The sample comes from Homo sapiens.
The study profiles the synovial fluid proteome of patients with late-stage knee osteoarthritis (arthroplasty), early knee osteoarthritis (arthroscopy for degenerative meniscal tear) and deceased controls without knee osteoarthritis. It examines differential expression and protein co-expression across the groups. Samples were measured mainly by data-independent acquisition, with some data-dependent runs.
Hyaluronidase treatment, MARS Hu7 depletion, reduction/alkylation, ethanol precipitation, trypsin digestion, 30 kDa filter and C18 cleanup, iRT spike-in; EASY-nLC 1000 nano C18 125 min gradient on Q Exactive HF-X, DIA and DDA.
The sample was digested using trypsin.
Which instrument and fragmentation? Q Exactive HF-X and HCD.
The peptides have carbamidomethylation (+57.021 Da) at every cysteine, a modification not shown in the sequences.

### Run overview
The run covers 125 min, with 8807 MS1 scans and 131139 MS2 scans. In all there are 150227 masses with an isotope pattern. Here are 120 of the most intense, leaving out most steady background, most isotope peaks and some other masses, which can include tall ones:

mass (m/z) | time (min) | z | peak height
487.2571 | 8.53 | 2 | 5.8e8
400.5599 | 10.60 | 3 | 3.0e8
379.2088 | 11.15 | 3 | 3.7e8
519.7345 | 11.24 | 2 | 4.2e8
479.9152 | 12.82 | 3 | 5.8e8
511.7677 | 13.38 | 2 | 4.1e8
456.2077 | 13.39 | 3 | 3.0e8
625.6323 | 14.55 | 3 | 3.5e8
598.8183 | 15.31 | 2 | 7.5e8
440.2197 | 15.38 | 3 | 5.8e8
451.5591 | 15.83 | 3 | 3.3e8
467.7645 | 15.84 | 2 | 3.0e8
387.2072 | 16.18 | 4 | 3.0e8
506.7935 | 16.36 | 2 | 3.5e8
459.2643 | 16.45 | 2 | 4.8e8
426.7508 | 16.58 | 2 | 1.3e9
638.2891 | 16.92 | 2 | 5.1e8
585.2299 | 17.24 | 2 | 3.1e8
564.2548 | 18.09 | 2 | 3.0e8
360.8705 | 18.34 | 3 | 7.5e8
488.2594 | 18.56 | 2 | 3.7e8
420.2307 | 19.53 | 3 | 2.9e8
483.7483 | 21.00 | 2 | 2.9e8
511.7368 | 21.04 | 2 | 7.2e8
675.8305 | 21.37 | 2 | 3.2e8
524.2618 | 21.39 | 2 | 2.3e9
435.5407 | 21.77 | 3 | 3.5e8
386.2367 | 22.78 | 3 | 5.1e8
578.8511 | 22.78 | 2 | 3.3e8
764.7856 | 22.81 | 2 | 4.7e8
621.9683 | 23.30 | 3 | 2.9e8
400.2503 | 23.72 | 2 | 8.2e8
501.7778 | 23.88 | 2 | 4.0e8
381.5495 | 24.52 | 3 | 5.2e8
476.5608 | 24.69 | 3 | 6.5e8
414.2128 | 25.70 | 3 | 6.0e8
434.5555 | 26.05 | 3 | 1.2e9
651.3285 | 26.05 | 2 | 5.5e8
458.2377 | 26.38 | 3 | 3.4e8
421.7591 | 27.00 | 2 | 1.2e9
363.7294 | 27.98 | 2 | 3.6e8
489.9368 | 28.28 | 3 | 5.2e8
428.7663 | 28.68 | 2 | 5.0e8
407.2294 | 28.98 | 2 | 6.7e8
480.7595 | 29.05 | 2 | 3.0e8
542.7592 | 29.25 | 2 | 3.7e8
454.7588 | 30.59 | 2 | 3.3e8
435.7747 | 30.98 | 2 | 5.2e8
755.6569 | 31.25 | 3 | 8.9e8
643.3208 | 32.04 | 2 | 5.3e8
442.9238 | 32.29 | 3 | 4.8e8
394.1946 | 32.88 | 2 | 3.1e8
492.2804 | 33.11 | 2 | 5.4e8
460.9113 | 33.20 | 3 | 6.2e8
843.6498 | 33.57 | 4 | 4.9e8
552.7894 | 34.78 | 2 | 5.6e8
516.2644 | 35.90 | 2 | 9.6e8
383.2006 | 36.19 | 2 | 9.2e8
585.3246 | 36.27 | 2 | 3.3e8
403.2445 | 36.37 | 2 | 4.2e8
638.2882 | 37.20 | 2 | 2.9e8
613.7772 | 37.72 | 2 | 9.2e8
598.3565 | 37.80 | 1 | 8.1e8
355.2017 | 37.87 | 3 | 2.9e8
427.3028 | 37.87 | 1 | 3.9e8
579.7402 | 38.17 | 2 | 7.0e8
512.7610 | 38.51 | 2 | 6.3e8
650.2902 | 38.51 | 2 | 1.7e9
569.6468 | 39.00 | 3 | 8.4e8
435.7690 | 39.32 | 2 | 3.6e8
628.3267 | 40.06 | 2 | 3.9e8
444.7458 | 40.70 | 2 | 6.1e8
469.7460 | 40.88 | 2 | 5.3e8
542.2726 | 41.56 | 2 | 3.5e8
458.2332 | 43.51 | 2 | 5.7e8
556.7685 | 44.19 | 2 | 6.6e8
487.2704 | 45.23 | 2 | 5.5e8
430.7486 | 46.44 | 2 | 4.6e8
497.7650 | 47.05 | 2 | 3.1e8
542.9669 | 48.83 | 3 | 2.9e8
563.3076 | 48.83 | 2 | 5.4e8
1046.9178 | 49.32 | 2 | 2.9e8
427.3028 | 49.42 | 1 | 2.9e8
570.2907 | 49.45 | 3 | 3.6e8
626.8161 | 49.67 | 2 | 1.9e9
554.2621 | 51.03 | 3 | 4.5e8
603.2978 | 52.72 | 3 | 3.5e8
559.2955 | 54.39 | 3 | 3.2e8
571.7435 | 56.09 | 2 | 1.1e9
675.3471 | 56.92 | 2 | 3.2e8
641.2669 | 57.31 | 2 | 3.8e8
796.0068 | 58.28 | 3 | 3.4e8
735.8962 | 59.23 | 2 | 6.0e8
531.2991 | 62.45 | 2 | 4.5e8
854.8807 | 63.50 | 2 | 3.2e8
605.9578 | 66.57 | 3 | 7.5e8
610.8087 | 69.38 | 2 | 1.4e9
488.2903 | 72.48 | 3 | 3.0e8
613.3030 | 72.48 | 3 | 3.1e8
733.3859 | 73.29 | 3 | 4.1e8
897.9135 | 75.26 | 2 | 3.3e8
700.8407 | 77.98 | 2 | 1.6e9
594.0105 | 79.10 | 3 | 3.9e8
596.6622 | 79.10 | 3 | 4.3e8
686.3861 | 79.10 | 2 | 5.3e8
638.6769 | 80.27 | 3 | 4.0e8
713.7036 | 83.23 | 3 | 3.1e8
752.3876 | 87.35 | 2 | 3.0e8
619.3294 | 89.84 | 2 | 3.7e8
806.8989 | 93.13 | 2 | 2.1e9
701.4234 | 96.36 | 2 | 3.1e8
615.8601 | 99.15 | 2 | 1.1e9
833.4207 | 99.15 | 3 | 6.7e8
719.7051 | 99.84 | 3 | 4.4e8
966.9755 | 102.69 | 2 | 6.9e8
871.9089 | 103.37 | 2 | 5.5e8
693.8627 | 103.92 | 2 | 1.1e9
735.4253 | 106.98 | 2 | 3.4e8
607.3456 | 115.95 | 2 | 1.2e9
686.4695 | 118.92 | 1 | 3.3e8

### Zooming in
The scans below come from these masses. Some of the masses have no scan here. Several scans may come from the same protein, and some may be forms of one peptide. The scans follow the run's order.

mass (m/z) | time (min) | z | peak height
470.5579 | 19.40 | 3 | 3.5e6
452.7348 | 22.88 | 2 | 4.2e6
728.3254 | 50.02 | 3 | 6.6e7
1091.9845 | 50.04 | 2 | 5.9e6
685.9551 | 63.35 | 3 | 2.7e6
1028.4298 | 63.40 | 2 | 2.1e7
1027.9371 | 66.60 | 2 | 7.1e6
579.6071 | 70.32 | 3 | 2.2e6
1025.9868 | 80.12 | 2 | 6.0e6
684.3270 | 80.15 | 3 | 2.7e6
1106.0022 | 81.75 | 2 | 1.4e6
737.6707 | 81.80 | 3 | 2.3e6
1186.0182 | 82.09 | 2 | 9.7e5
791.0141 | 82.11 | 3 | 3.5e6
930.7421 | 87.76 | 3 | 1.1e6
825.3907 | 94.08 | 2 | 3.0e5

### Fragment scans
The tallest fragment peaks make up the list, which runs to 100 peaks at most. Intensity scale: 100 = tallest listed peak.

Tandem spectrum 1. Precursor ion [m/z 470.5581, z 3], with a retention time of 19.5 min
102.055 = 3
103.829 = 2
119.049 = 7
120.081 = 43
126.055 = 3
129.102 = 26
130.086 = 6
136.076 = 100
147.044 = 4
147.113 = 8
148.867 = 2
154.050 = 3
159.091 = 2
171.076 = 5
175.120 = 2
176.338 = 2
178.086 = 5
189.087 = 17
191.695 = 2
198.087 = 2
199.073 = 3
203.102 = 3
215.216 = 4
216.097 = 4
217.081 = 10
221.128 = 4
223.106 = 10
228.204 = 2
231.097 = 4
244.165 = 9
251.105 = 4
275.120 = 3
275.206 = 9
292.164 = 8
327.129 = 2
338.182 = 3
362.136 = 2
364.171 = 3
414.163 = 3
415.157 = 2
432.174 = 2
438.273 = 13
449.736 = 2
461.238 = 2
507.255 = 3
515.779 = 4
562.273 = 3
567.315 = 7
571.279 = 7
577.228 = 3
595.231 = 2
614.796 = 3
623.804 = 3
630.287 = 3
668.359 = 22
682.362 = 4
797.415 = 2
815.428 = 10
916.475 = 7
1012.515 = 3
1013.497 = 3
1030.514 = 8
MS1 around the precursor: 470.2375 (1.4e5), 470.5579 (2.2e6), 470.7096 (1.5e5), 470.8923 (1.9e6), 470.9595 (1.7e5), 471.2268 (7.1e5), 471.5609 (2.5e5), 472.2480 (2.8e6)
Likeliest peptide: YSENTFTEYKK
Probability correct: 0.99
From: Vitamin D-binding protein (GC, P02774)
Assignments:
| m/z | ion |
|---|---|
| 147.113 | y1 |
| 275.206 | y2 |
| 438.273 | y3 |
| 567.315 | y4 |
| 668.359 | y5 |
| 815.428 | y6 |
| 916.475 | y7 |
| 1030.514 | y8 |
| 623.804 | y10²⁺ |
| 251.105 | b2 |
| 595.231 | b5 |
| 129.102 | y1-H2O |
| 130.086 | y1-NH3 |
| 797.415 | y6-H2O |
| 449.736 | y7-H2O²⁺ |
| 1012.515 | y8-H2O |
| 1013.497 | y8-NH3 |
| 507.255 | y8-NH3²⁺ |
| 571.279 | y9-H2O²⁺ |
| 614.796 | y10-H2O²⁺ |
| 362.136 | b3-H2O |
| 577.228 | b5-H2O |
| 223.106 | a2 |
| 189.087 | internal SE-CO |
| 198.087 | internal NT-H2O |
| 199.073 | internal SE-H2O |
| 203.102 | internal TE-CO |
| 216.097 | internal NT |
| 217.081 | internal SE |
| 231.097 | internal TE |
| 292.164 | internal YK |
| 432.174 | internal SENT |
| 102.055 | immonium E |
| 120.081 | immonium F |
| 136.076 | immonium Y |

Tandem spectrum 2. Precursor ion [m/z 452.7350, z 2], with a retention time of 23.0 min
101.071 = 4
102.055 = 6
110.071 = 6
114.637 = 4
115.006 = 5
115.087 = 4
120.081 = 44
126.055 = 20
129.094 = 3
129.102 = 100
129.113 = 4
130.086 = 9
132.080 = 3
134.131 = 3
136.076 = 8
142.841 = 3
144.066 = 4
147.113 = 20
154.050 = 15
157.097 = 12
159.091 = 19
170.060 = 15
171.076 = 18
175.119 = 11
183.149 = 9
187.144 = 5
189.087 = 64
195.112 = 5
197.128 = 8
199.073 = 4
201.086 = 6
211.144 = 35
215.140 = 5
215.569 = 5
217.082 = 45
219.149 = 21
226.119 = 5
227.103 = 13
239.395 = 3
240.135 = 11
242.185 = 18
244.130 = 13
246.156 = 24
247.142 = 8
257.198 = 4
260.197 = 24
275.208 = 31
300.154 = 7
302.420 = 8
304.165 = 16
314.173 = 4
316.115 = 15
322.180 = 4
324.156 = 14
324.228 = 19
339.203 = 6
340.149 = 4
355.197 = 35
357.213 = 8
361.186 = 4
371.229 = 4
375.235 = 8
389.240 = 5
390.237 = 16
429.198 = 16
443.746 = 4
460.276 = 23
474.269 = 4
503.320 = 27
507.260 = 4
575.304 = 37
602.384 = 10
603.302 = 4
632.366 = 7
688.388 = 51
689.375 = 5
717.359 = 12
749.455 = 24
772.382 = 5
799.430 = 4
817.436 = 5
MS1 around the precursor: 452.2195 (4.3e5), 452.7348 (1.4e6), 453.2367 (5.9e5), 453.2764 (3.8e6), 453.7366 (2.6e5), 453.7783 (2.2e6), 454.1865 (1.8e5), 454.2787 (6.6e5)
Likeliest peptide: SEIDAELK
Probability correct: 0.99
From: Vitamin D-binding protein (GC, P02774)
Assignments:
| m/z | ion |
|---|---|
| 147.113 | y1 |
| 260.197 | y2 |
| 389.240 | y3 |
| 460.276 | y4 |
| 575.304 | y5 |
| 688.388 | y6 |
| 817.436 | y7 |
| 217.082 | b2 |
| 129.102 | y1-H2O |
| 130.086 | y1-NH3 |
| 242.185 | y2-H2O |
| 371.229 | y3-H2O |
| 199.073 | b2-H2O |
| 189.087 | a2 |
| 300.154 | internal IDA |
| 314.173 | internal AEL |
| 316.115 | internal DAE |
| 429.198 | internal EIDA |
| 102.055 | immonium E |

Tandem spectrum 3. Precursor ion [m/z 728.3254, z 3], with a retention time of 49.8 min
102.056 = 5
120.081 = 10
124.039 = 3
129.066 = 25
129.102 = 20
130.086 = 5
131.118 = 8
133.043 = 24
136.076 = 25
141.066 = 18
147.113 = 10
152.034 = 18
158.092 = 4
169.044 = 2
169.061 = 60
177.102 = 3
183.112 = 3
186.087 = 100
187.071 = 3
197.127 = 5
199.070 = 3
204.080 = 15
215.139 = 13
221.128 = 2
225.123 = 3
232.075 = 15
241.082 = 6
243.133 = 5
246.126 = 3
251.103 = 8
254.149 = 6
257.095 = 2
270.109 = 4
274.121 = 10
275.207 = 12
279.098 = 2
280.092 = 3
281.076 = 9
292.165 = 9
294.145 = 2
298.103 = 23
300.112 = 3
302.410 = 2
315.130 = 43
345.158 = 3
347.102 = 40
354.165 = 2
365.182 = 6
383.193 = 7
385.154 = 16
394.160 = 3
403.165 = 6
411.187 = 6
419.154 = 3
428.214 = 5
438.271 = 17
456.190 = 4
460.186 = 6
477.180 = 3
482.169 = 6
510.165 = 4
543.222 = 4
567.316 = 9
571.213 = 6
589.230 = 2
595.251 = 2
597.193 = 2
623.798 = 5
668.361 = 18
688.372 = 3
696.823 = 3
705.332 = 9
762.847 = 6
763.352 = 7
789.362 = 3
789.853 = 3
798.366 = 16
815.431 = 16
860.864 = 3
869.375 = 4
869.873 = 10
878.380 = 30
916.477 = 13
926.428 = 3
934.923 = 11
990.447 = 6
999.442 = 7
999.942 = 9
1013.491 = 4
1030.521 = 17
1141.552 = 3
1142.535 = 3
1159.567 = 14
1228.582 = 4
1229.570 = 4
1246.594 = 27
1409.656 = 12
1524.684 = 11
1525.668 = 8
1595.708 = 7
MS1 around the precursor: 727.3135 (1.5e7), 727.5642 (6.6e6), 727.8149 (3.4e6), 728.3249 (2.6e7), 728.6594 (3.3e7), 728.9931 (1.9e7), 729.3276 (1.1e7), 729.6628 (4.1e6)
Relative to scan 1, this peptide measures about 773.30 Da heavier. Recurring here: that scan's y2, y3, y4, y5, y6, y7, y8 and y10²⁺.
Likeliest peptide: GQELCADYSENTFTEYKK
Probability correct: 0.99
From: Vitamin D-binding protein (GC, P02774)
Assignments:
| m/z | ion |
|---|---|
| 147.113 | y1 |
| 275.207 | y2 |
| 438.271 | y3 |
| 567.316 | y4 |
| 668.361 | y5 |
| 815.431 | y6 |
| 916.477 | y7 |
| 1030.521 | y8 |
| 1159.567 | y9 |
| 1246.594 | y10 |
| 623.798 | y10²⁺ |
| 1409.656 | y11 |
| 705.332 | y11²⁺ |
| 1524.684 | y12 |
| 762.847 | y12²⁺ |
| 1595.708 | y13 |
| 798.366 | y13²⁺ |
| 878.380 | y14²⁺ |
| 934.923 | y15²⁺ |
| 999.442 | y16²⁺ |
| 186.087 | b2 |
| 315.130 | b3 |
| 428.214 | b4 |
| 129.102 | y1-H2O |
| 130.086 | y1-NH3 |
| 1013.491 | y8-NH3 |
| 1141.552 | y9-H2O |
| 1142.535 | y9-NH3 |
| 1228.582 | y10-H2O |
| 1229.570 | y10-NH3 |
| 696.823 | y11-NH3²⁺ |
| 789.362 | y13-H2O²⁺ |
| 789.853 | y13-NH3²⁺ |
| 869.375 | y14-H2O²⁺ |
| 869.873 | y14-NH3²⁺ |
| 990.447 | y16-H2O²⁺ |
| 169.061 | b2-NH3 |
| 298.103 | b3-NH3 |
| 411.187 | b4-NH3 |
| 571.213 | b5-NH3 |
| 158.092 | a2 |
| 187.071 | internal AD |
| 204.080 | internal CA-CO |
| 215.139 | internal EL-CO |
| 225.123 | internal EL-H2O |
| 232.075 | internal CA |
| 243.133 | internal EL |
| 246.126 | internal LC-CO |
| 251.103 | internal YS |
| 274.121 | internal LC |
| 279.098 | internal DY |
| 292.165 | internal YK |
| 345.158 | internal LCA |
| 347.102 | internal CAD |
| 385.154 | internal ELC-H2O |
| 394.160 | internal TEY |
| 403.165 | internal ELC |
| 460.186 | internal LCAD |
| 510.165 | internal CADY |
| 102.056 | immonium E |
| 120.081 | immonium F |
| 133.043 | immonium C(cam) |
| 136.076 | immonium Y |
| 763.352 | y12²⁺ iso1 |
| 999.942 | y16²⁺ iso1 |

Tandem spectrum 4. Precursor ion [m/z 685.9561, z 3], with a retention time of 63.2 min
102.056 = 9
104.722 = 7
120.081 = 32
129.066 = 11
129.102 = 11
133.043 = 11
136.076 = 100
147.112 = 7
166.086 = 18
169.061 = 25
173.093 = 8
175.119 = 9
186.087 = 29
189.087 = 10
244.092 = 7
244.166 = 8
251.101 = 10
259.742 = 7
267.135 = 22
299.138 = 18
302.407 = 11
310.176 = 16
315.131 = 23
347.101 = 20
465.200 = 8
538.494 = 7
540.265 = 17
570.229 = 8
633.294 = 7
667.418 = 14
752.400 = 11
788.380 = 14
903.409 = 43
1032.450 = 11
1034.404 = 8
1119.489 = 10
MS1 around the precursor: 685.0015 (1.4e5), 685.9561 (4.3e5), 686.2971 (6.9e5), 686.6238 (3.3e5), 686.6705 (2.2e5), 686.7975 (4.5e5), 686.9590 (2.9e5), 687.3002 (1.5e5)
Compared with scan 3, this peptide measures about 127.11 Da lighter. Recurring here: scan 3's b2, b3 and y1. Moved by the same mass: that scan's y8 to 903.409 (y7 here), y9 to 1032.450 (y8 here), y10 to 1119.489 (y9 here).
Likeliest peptide: GQELCADYSEN[Deamidated]TFTEYK
Probability correct: 0.99
From: Vitamin D-binding protein (GC, P02774)
Assignments:
| m/z | ion |
|---|---|
| 147.112 | y1 |
| 310.176 | y2 |
| 540.265 | y4 |
| 788.380 | y6 |
| 903.409 | y7 |
| 1032.450 | y8 |
| 1119.489 | y9 |
| 186.087 | b2 |
| 315.131 | b3 |
| 129.102 | y1-H2O |
| 169.061 | b2-NH3 |
| 570.229 | b5-H2O |
| 251.101 | internal YS |
| 347.101 | internal CAD |
| 465.200 | internal N[Deamidated]TFT |
| 102.056 | immonium E |
| 120.081 | immonium F |
| 133.043 | immonium C(cam) |
| 136.076 | immonium Y |

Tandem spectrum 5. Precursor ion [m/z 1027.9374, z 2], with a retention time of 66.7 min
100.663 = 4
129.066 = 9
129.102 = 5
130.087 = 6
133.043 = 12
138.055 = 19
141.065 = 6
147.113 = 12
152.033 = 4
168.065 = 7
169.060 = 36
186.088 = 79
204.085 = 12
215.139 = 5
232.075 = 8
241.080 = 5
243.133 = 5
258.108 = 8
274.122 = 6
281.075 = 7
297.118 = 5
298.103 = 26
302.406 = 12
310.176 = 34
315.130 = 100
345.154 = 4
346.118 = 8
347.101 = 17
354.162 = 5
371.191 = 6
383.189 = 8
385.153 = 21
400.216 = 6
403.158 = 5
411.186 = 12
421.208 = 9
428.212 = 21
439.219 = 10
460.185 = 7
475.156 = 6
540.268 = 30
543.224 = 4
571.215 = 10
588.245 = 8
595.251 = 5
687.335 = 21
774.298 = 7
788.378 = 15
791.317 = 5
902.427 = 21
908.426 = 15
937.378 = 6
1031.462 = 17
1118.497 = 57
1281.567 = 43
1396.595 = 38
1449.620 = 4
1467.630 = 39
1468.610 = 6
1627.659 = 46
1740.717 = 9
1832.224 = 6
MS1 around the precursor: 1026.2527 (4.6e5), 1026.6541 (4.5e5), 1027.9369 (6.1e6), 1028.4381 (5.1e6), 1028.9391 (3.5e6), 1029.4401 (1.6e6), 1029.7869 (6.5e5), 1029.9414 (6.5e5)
Against scan 4, the neutral mass is about 0.99 Da lighter. Shared peaks include scan 4's b2, b3, y1, y2, y4 and y6. Moved by the same mass: scan 4's y7 to 902.427, y8 to 1031.462, y9 to 1118.497.
Likeliest peptide: GQELCADYSENTFTEYK
Probability correct: 0.99
From: Vitamin D-binding protein (GC, P02774)
Assignments:
| m/z | ion |
|---|---|
| 147.113 | y1 |
| 310.176 | y2 |
| 439.219 | y3 |
| 540.268 | y4 |
| 687.335 | y5 |
| 788.378 | y6 |
| 902.427 | y7 |
| 1031.462 | y8 |
| 1118.497 | y9 |
| 1281.567 | y10 |
| 1396.595 | y11 |
| 1467.630 | y12 |
| 1627.659 | y13 |
| 1740.717 | y14 |
| 186.088 | b2 |
| 315.130 | b3 |
| 428.212 | b4 |
| 588.245 | b5 |
| 774.298 | b7 |
| 937.378 | b8 |
| 129.102 | y1-H2O |
| 130.087 | y1-NH3 |
| 421.208 | y3-H2O |
| 1449.620 | y12-H2O |
| 169.060 | b2-NH3 |
| 297.118 | b3-H2O |
| 298.103 | b3-NH3 |
| 411.186 | b4-NH3 |
| 571.215 | b5-NH3 |
| 400.216 | a4 |
| 215.139 | internal EL-CO |
| 232.075 | internal CA |
| 243.133 | internal EL |
| 258.108 | internal QE |
| 274.122 | internal LC |
| 347.101 | internal CAD |
| 371.191 | internal QEL |
| 460.185 | internal LCAD |
| 133.043 | immonium C(cam) |

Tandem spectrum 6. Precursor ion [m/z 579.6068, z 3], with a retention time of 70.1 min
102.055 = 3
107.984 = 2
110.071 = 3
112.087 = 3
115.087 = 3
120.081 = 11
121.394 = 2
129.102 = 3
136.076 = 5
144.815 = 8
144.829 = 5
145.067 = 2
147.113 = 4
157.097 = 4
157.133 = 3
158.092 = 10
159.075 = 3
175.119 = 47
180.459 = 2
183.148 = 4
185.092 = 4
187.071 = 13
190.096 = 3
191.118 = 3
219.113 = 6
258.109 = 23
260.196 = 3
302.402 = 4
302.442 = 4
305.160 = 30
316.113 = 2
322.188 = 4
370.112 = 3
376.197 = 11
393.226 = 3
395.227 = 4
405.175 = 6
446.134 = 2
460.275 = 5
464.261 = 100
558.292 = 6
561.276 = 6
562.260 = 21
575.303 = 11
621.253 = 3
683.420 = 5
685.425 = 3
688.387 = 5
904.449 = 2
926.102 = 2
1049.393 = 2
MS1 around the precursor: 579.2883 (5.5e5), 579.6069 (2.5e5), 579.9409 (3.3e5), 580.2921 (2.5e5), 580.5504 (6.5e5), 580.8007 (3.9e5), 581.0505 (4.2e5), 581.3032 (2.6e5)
Compared with scan 2, the neutral mass is about 832.34 Da heavier. The peaks in common include scan 2's y1, y2, y4, y5 and y6.
Likeliest peptide: SPPLYCDSEIDAELK
Probability correct: 0.90
From: Vitamin D-binding protein (GC, P02774)
Assignments:
| m/z | ion |
|---|---|
| 147.113 | y1 |
| 260.196 | y2 |
| 460.275 | y4 |
| 575.303 | y5 |
| 688.387 | y6 |
| 904.449 | y8 |
| 185.092 | b2 |
| 395.227 | b4 |
| 558.292 | b5 |
| 129.102 | y1-H2O |
| 157.097 | a2 |
| 102.055 | immonium E |
| 136.076 | immonium Y |

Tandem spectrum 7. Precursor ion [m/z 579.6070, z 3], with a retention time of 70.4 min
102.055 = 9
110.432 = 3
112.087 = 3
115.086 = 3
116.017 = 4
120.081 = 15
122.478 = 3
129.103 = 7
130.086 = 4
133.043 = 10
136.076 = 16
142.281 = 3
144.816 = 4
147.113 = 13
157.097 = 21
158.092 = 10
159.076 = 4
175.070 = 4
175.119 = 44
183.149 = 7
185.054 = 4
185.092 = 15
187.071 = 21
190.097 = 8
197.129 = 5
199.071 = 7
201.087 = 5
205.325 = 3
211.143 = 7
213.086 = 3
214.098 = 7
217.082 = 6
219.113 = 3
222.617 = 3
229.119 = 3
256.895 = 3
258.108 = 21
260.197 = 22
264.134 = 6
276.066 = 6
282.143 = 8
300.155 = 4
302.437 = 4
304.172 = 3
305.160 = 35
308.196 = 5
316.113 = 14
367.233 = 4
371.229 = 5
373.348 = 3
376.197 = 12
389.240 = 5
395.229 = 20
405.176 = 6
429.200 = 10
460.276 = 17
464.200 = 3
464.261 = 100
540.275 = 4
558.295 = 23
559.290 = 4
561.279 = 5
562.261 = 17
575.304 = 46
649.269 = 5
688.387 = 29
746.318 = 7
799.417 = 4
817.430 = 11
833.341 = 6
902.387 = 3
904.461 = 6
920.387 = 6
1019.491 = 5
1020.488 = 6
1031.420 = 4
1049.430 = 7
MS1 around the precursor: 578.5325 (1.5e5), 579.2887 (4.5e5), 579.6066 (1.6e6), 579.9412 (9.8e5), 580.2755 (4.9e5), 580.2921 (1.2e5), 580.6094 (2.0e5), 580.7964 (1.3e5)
The same precursor as scan 6 and at about the same time. The peaks in common include scan 6's b4, b5, y1, y2, y4, y5, y6 and y8.
Likeliest peptide: SPPLYCDSEIDAELK
Probability correct: 0.99
From: Vitamin D-binding protein (GC, P02774)
Assignments:
| m/z | ion |
|---|---|
| 147.113 | y1 |
| 260.197 | y2 |
| 389.240 | y3 |
| 460.276 | y4 |
| 575.304 | y5 |
| 688.387 | y6 |
| 817.430 | y7 |
| 904.461 | y8 |
| 1019.491 | y9 |
| 185.092 | b2 |
| 282.143 | b3 |
| 395.229 | b4 |
| 558.295 | b5 |
| 833.341 | b7 |
| 920.387 | b8 |
| 1049.430 | b9 |
| 129.103 | y1-H2O |
| 130.086 | y1-NH3 |
| 371.229 | y3-H2O |
| 799.417 | y7-H2O |
| 264.134 | b3-H2O |
| 540.275 | b5-H2O |
| 1031.420 | b9-H2O |
| 157.097 | a2 |
| 367.233 | a4 |
| 300.155 | internal IDA |
| 308.196 | internal PPL |
| 316.113 | internal DAE |
| 429.200 | internal EIDA |
| 649.269 | internal PLYCD |
| 746.318 | internal PPLYCD |
| 102.055 | immonium E |
| 133.043 | immonium C(cam) |
| 136.076 | immonium Y |
| 1020.488 | y9 iso1 |

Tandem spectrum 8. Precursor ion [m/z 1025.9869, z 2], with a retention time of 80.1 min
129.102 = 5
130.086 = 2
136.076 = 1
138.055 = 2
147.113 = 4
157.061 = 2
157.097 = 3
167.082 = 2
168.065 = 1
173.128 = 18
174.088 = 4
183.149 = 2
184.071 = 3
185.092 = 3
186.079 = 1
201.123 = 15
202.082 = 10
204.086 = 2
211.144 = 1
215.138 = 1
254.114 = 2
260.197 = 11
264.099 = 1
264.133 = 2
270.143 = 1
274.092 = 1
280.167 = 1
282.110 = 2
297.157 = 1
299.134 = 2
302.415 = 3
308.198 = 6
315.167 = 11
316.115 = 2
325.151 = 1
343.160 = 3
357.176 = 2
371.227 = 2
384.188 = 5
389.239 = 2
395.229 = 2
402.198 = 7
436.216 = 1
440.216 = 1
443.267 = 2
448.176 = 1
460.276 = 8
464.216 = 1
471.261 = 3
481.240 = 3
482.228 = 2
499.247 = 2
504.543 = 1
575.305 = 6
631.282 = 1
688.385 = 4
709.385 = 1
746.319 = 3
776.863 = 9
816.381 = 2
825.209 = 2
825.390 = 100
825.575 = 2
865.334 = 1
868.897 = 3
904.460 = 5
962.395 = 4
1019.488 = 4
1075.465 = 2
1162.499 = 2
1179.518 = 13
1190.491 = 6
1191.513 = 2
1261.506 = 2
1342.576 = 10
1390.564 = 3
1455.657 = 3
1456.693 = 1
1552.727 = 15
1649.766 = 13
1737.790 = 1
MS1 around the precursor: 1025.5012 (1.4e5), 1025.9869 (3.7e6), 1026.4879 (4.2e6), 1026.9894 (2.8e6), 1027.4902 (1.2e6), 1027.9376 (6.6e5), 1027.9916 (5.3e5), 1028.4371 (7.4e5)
Against scan 7, the neutral mass is about 314.16 Da heavier. Recurring here: scan 7's y1, y2, y3, y4, y5, y6, y8 and y9. Shifted by that mass: that scan's b2 to 499.247 (b5 here), b4 to 709.385 (b7 here).
Likeliest peptide: SINSPPLYCDSEIDAELK
Probability correct: 0.99
From: Vitamin D-binding protein (GC, P02774)
Assignments:
| m/z | ion |
|---|---|
| 147.113 | y1 |
| 260.197 | y2 |
| 389.239 | y3 |
| 460.276 | y4 |
| 575.305 | y5 |
| 688.385 | y6 |
| 904.460 | y8 |
| 1019.488 | y9 |
| 1179.518 | y10 |
| 1342.576 | y11 |
| 1455.657 | y12 |
| 1552.727 | y13 |
| 776.863 | y13²⁺ |
| 1649.766 | y14 |
| 825.390 | y14²⁺ |
| 868.897 | y15²⁺ |
| 201.123 | b2 |
| 315.167 | b3 |
| 402.198 | b4 |
| 499.247 | b5 |
| 709.385 | b7 |
| 129.102 | y1-H2O |
| 130.086 | y1-NH3 |
| 371.227 | y3-H2O |
| 1162.499 | y10-NH3 |
| 816.381 | y14-H2O²⁺ |
| 297.157 | b3-H2O |
| 384.188 | b4-H2O |
| 481.240 | b5-H2O |
| 482.228 | b5-NH3 |
| 173.128 | a2 |
| 157.097 | internal SP-CO |
| 167.082 | internal SP-H2O |
| 174.088 | internal NS-CO |
| 183.149 | internal PL-CO |
| 184.071 | internal NS-H2O |
| 185.092 | internal SP |
| 202.082 | internal NS |
| 211.144 | internal PL |
| 299.134 | internal NSP |
| 308.198 | internal PPL |
| 316.115 | internal DAE |
| 395.229 | internal SPPL |
| 471.261 | internal PPLY |
| 746.319 | internal PPLYCD |
| 136.076 | immonium Y |

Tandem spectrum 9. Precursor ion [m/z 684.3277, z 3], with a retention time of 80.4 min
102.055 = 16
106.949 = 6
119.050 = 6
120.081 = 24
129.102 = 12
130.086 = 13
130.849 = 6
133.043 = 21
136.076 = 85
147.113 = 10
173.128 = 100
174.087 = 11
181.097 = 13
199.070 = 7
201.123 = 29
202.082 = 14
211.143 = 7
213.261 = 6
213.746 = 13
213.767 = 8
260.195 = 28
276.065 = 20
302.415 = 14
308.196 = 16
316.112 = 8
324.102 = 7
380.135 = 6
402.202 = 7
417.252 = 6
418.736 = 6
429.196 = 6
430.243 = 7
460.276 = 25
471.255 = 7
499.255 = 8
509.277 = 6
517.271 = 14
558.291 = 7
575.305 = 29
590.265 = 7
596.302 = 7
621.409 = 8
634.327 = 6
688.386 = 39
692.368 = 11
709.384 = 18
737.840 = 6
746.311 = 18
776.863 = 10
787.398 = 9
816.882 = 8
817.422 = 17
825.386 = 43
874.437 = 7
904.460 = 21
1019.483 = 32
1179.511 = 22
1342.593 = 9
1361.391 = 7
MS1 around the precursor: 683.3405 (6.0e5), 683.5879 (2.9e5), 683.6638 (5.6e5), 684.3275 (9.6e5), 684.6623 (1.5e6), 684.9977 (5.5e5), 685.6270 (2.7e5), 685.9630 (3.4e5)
Same neutral mass as scan 8, at another charge and at about the same time. Recurring here: scan 8's y5, y6, y8, y9, y10, y11, y13²⁺ and y14²⁺.
Likeliest peptide: SINSPPLYCDSEIDAELK
Probability correct: 0.99
From: Vitamin D-binding protein (GC, P02774)
Assignments:
| m/z | ion |
|---|---|
| 147.113 | y1 |
| 260.195 | y2 |
| 460.276 | y4 |
| 575.305 | y5 |
| 688.386 | y6 |
| 817.422 | y7 |
| 904.460 | y8 |
| 1019.483 | y9 |
| 1179.511 | y10 |
| 590.265 | y10²⁺ |
| 1342.593 | y11 |
| 776.863 | y13²⁺ |
| 825.386 | y14²⁺ |
| 201.123 | b2 |
| 402.202 | b4 |
| 499.255 | b5 |
| 596.302 | b6 |
| 709.384 | b7 |
| 129.102 | y1-H2O |
| 130.086 | y1-NH3 |
| 816.882 | y14-NH3²⁺ |
| 692.368 | b7-NH3 |
| 173.128 | a2 |
| 471.255 | a5 |
| 174.087 | internal NS-CO |
| 202.082 | internal NS |
| 211.143 | internal PL |
| 276.065 | internal CD |
| 308.196 | internal PPL |
| 316.112 | internal DAE |
| 324.102 | internal YC |
| 429.196 | internal EIDA |
| 746.311 | internal PPLYCD |
| 102.055 | immonium E |
| 133.043 | immonium C(cam) |
| 136.076 | immonium Y |

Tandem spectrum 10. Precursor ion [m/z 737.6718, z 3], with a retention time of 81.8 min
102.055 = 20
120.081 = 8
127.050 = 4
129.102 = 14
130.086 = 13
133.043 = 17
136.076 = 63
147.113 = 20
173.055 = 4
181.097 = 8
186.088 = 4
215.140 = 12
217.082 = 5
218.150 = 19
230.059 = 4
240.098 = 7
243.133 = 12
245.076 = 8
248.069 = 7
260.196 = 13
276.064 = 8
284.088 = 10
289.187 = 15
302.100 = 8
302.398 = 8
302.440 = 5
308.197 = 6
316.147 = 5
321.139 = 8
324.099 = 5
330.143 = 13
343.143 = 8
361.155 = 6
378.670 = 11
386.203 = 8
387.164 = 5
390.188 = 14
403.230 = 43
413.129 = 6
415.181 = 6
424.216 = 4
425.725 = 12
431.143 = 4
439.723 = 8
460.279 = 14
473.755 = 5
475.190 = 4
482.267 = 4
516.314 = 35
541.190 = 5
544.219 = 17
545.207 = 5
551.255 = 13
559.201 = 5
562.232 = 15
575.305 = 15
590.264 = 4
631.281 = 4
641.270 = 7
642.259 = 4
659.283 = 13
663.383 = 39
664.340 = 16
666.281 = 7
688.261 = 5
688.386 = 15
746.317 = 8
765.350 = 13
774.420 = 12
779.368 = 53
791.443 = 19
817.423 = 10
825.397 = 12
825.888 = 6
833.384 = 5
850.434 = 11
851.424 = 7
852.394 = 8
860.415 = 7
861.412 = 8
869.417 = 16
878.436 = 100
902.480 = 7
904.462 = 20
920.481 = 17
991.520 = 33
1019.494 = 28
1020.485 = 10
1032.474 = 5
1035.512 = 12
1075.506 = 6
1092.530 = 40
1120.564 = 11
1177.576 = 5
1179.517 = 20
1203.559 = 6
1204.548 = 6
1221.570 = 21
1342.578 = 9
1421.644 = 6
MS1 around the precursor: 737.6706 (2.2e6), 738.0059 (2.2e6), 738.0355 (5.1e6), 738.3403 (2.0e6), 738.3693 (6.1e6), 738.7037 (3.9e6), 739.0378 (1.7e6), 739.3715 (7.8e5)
Relative to scan 9, the neutral mass is about 160.03 Da heavier. Recurring here: that scan's y6, y7, y8, y9, y10, y10²⁺, y11 and y14²⁺. Shifted by that mass: that scan's b2 to 361.155 (b3 here), b4 to 562.232 (b5 here), b5 to 659.283 (b6 here), b7 to 869.417 (b8 here).
Likeliest peptide: CSINSPPLYCDSEIDAELK
Probability correct: 0.99
From: Vitamin D-binding protein (GC, P02774)
Assignments:
| m/z | ion |
|---|---|
| 147.113 | y1 |
| 260.196 | y2 |
| 460.279 | y4 |
| 575.305 | y5 |
| 688.386 | y6 |
| 817.423 | y7 |
| 904.462 | y8 |
| 1019.494 | y9 |
| 1179.517 | y10 |
| 590.264 | y10²⁺ |
| 1342.578 | y11 |
| 825.397 | y14²⁺ |
| 248.069 | b2 |
| 361.155 | b3 |
| 475.190 | b4 |
| 562.232 | b5 |
| 659.283 | b6 |
| 869.417 | b8 |
| 1032.474 | b9 |
| 129.102 | y1-H2O |
| 130.086 | y1-NH3 |
| 230.059 | b2-H2O |
| 343.143 | b3-H2O |
| 544.219 | b5-H2O |
| 545.207 | b5-NH3 |
| 641.270 | b6-H2O |
| 642.259 | b6-NH3 |
| 851.424 | b8-H2O |
| 852.394 | b8-NH3 |
| 133.043 | a1 |
| 631.281 | a6 |
| 308.197 | internal PPL |
| 746.317 | internal PPLYCD |
| 102.055 | immonium E |
| 136.076 | immonium Y |

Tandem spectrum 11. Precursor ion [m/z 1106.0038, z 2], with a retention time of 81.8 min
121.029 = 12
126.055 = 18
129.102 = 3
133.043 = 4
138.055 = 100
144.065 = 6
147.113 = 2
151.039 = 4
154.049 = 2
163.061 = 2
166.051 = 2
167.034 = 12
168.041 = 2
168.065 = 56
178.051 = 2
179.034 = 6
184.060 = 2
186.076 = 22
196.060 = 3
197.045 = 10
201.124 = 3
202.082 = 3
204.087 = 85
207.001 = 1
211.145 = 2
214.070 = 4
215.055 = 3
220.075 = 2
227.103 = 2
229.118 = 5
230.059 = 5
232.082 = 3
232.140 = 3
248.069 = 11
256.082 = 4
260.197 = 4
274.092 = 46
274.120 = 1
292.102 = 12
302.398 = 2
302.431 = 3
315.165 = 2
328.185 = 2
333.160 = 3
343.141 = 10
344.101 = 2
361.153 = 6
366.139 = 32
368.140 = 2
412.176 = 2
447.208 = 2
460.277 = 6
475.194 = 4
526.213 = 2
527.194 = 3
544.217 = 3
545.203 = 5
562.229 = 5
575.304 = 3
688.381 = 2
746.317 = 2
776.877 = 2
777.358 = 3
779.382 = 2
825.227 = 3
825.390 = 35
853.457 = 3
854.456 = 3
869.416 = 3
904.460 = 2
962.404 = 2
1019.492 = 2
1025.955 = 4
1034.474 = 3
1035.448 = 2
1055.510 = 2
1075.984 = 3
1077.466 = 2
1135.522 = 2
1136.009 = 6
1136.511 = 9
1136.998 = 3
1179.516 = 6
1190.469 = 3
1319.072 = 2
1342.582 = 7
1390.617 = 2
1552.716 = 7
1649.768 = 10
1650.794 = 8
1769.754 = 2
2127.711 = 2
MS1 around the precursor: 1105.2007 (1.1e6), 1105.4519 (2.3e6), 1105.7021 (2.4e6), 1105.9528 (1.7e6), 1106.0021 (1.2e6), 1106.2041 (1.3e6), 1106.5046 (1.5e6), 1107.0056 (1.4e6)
Same neutral mass as scan 10, at another charge and at about the same time. Shared peaks include that scan's y4, y5, y6, y8, y9, y10, y11 and y14²⁺.
Likeliest peptide: CSINSPPLYCDSEIDAELK
Probability correct: 0.99
From: Vitamin D-binding protein (GC, P02774)
Assignments:
| m/z | ion |
|---|---|
| 147.113 | y1 |
| 260.197 | y2 |
| 460.277 | y4 |
| 575.304 | y5 |
| 688.381 | y6 |
| 904.460 | y8 |
| 1019.492 | y9 |
| 1179.516 | y10 |
| 1342.582 | y11 |
| 1552.716 | y13 |
| 1649.768 | y14 |
| 825.390 | y14²⁺ |
| 248.069 | b2 |
| 361.153 | b3 |
| 475.194 | b4 |
| 562.229 | b5 |
| 869.416 | b8 |
| 129.102 | y1-H2O |
| 230.059 | b2-H2O |
| 343.141 | b3-H2O |
| 544.217 | b5-H2O |
| 545.203 | b5-NH3 |
| 133.043 | a1 |
| 220.075 | a2 |
| 333.160 | a3 |
| 315.165 | internal SIN |
| 746.317 | internal PPLYCD |

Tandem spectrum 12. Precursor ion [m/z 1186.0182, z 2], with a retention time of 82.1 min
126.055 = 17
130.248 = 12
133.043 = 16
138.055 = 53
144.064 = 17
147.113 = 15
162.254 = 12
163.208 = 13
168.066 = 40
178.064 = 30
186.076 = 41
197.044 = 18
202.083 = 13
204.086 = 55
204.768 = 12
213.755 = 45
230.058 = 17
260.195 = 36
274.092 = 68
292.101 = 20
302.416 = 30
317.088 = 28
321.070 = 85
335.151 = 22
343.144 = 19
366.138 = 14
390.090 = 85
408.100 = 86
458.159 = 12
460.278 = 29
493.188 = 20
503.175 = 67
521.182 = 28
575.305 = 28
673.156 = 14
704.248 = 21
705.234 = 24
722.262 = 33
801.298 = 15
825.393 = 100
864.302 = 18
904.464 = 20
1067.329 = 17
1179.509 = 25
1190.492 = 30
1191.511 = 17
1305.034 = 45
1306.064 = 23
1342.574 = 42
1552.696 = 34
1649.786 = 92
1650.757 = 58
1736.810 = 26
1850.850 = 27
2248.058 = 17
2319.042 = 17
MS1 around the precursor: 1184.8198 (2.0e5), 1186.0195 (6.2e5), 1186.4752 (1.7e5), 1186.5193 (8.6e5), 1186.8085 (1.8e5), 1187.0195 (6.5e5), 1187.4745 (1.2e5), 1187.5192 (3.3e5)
Relative to scan 10, this peptide measures about 160.03 Da heavier. Recurring here: scan 10's y1, y2, y4, y5, y8, y10, y11 and y14²⁺. Moved by the same mass: that scan's b2 to 408.100 (b3 here), b3 to 521.182 (b4 here), b5 to 722.262 (b6 here).
Likeliest peptide: CCSINSPPLYCDSEIDAELK
Probability correct: 0.99
From: Vitamin D-binding protein (GC, P02774)
Assignments:
| m/z | ion |
|---|---|
| 147.113 | y1 |
| 260.195 | y2 |
| 460.278 | y4 |
| 575.305 | y5 |
| 904.464 | y8 |
| 1179.509 | y10 |
| 1342.574 | y11 |
| 1552.696 | y13 |
| 1649.786 | y14 |
| 825.393 | y14²⁺ |
| 1736.810 | y15 |
| 1850.850 | y16 |
| 321.070 | b2 |
| 408.100 | b3 |
| 521.182 | b4 |
| 722.262 | b6 |
| 390.090 | b3-H2O |
| 503.175 | b4-H2O |
| 704.248 | b6-H2O |
| 705.234 | b6-NH3 |
| 801.298 | b7-H2O |
| 133.043 | a1 |
| 493.188 | a4 |
| 202.083 | internal NS |

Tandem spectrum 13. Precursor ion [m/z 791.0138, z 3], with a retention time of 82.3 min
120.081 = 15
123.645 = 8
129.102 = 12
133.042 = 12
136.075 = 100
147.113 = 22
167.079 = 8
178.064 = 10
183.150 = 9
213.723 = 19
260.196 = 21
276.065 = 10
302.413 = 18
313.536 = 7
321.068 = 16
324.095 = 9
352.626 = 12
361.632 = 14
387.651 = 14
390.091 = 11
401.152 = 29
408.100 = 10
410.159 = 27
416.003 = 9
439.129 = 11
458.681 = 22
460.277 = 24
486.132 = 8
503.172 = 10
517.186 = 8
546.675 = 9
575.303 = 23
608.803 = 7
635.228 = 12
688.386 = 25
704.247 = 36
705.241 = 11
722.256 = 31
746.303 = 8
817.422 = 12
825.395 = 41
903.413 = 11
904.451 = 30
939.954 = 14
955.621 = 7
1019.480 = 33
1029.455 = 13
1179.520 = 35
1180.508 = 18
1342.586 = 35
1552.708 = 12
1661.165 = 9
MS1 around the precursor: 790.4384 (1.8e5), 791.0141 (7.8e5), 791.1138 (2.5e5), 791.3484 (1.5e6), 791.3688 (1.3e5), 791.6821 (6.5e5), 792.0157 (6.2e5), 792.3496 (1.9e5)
The same neutral mass as scan 12, at another charge and at about the same time. Shared peaks include that scan's y2, y4, y5, y8, y10, y11, y13 and y14²⁺.
Likeliest peptide: CCSINSPPLYCDSEIDAELK
Probability correct: 0.99
From: Vitamin D-binding protein (GC, P02774)
Assignments:
| m/z | ion |
|---|---|
| 147.113 | y1 |
| 260.196 | y2 |
| 460.277 | y4 |
| 575.303 | y5 |
| 688.386 | y6 |
| 817.422 | y7 |
| 904.451 | y8 |
| 1019.480 | y9 |
| 1179.520 | y10 |
| 1342.586 | y11 |
| 1552.708 | y13 |
| 825.395 | y14²⁺ |
| 321.068 | b2 |
| 408.100 | b3 |
| 635.228 | b5 |
| 722.256 | b6 |
| 1029.455 | b9 |
| 129.102 | y1-H2O |
| 390.091 | b3-H2O |
| 503.172 | b4-H2O |
| 704.247 | b6-H2O |
| 705.241 | b6-NH3 |
| 133.042 | a1 |
| 276.065 | internal CD |
| 439.129 | internal YCD |
| 136.075 | immonium Y |

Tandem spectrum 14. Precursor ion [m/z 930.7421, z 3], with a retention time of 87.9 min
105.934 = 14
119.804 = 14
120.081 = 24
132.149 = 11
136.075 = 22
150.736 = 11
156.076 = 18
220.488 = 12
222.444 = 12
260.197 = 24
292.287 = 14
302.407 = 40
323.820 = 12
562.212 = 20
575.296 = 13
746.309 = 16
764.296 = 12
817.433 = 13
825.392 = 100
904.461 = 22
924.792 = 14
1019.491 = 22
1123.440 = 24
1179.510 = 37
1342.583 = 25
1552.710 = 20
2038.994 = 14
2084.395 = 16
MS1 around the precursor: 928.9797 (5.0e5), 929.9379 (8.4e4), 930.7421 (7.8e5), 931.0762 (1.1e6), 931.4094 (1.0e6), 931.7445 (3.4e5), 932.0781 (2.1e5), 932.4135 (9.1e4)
Against scan 12, the neutral mass is about 419.18 Da heavier. The peaks in common include scan 12's y2, y5, y8, y10, y11, y13 and y14²⁺.
Likeliest peptide: FASNCCSINSPPLYCDSEIDAELK
Probability correct: 0.90
From: Vitamin D-binding protein (GC, P02774)
Assignments:
| m/z | ion |
|---|---|
| 260.197 | y2 |
| 575.296 | y5 |
| 817.433 | y7 |
| 904.461 | y8 |
| 1019.491 | y9 |
| 1179.510 | y10 |
| 1342.583 | y11 |
| 1552.710 | y13 |
| 825.392 | y14²⁺ |
| 562.212 | b5-H2O |
| 1123.440 | b10-H2O |
| 120.081 | immonium F |
| 136.075 | immonium Y |

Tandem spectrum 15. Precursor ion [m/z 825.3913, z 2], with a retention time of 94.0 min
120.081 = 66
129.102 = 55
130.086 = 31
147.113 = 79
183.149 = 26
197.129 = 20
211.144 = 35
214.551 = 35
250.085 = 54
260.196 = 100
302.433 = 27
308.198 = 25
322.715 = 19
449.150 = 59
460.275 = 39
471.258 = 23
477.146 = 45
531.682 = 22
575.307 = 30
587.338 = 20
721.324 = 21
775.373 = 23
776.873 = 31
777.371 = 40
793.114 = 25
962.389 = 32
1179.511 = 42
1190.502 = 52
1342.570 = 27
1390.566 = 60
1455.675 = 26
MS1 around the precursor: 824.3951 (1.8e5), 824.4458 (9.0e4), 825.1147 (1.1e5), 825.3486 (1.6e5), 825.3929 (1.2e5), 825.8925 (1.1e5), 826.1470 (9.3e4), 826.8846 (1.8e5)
Against scan 6, this peptide measures about 87.03 Da lighter. The peaks in common include scan 6's y1, y2, y4 and y5. Shifted by that mass: scan 6's b4 to 308.198 (b3 here), b5 to 471.258 (b4 here).
Likeliest peptide: PPLYCDSEIDAELK
Probability correct: 0.99
From: Vitamin D-binding protein (GC, P02774)
Assignments:
| m/z | ion |
|---|---|
| 147.113 | y1 |
| 260.196 | y2 |
| 460.275 | y4 |
| 575.307 | y5 |
| 1179.511 | y10 |
| 1342.570 | y11 |
| 1455.675 | y12 |
| 776.873 | y13²⁺ |
| 308.198 | b3 |
| 471.258 | b4 |
| 962.389 | b8 |
| 1190.502 | b10 |
| 1390.566 | b12 |
| 129.102 | y1-H2O |
| 130.086 | y1-NH3 |
| 183.149 | internal PL-CO |
| 211.144 | internal PL |
| 777.371 | y13²⁺ iso1 |

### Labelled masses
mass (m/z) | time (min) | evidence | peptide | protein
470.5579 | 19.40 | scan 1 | YSENTFTEYKK | GC
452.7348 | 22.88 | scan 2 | SEIDAELK | GC
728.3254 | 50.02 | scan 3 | GQELCADYSENTFTEYKK | GC
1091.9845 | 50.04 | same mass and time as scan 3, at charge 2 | GQELCADYSENTFTEYKK | GC
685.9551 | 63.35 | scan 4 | GQELCADYSEN[Deamidated]TFTEYK | GC
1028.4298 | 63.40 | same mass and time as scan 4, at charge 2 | GQELCADYSEN[Deamidated]TFTEYK | GC
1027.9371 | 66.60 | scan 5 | GQELCADYSENTFTEYK | GC
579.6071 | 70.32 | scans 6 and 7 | SPPLYCDSEIDAELK | GC
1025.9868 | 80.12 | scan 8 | SINSPPLYCDSEIDAELK | GC
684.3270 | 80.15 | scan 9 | SINSPPLYCDSEIDAELK | GC
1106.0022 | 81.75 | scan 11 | CSINSPPLYCDSEIDAELK | GC
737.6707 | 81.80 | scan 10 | CSINSPPLYCDSEIDAELK | GC
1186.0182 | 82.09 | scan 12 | CCSINSPPLYCDSEIDAELK | GC
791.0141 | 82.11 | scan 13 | CCSINSPPLYCDSEIDAELK | GC
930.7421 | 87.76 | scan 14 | FASNCCSINSPPLYCDSEIDAELK | GC
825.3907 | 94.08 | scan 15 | PPLYCDSEIDAELK | GC

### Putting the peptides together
- Scans 1, 2, 3, 4, 5, 6, 7, 8, 9, 10, 11, 12, 13, 14 and 15: 10 peptides of Vitamin D-binding protein (GC, P02774). These scans cover residues 403-420 and 448-471 of its 474 residues.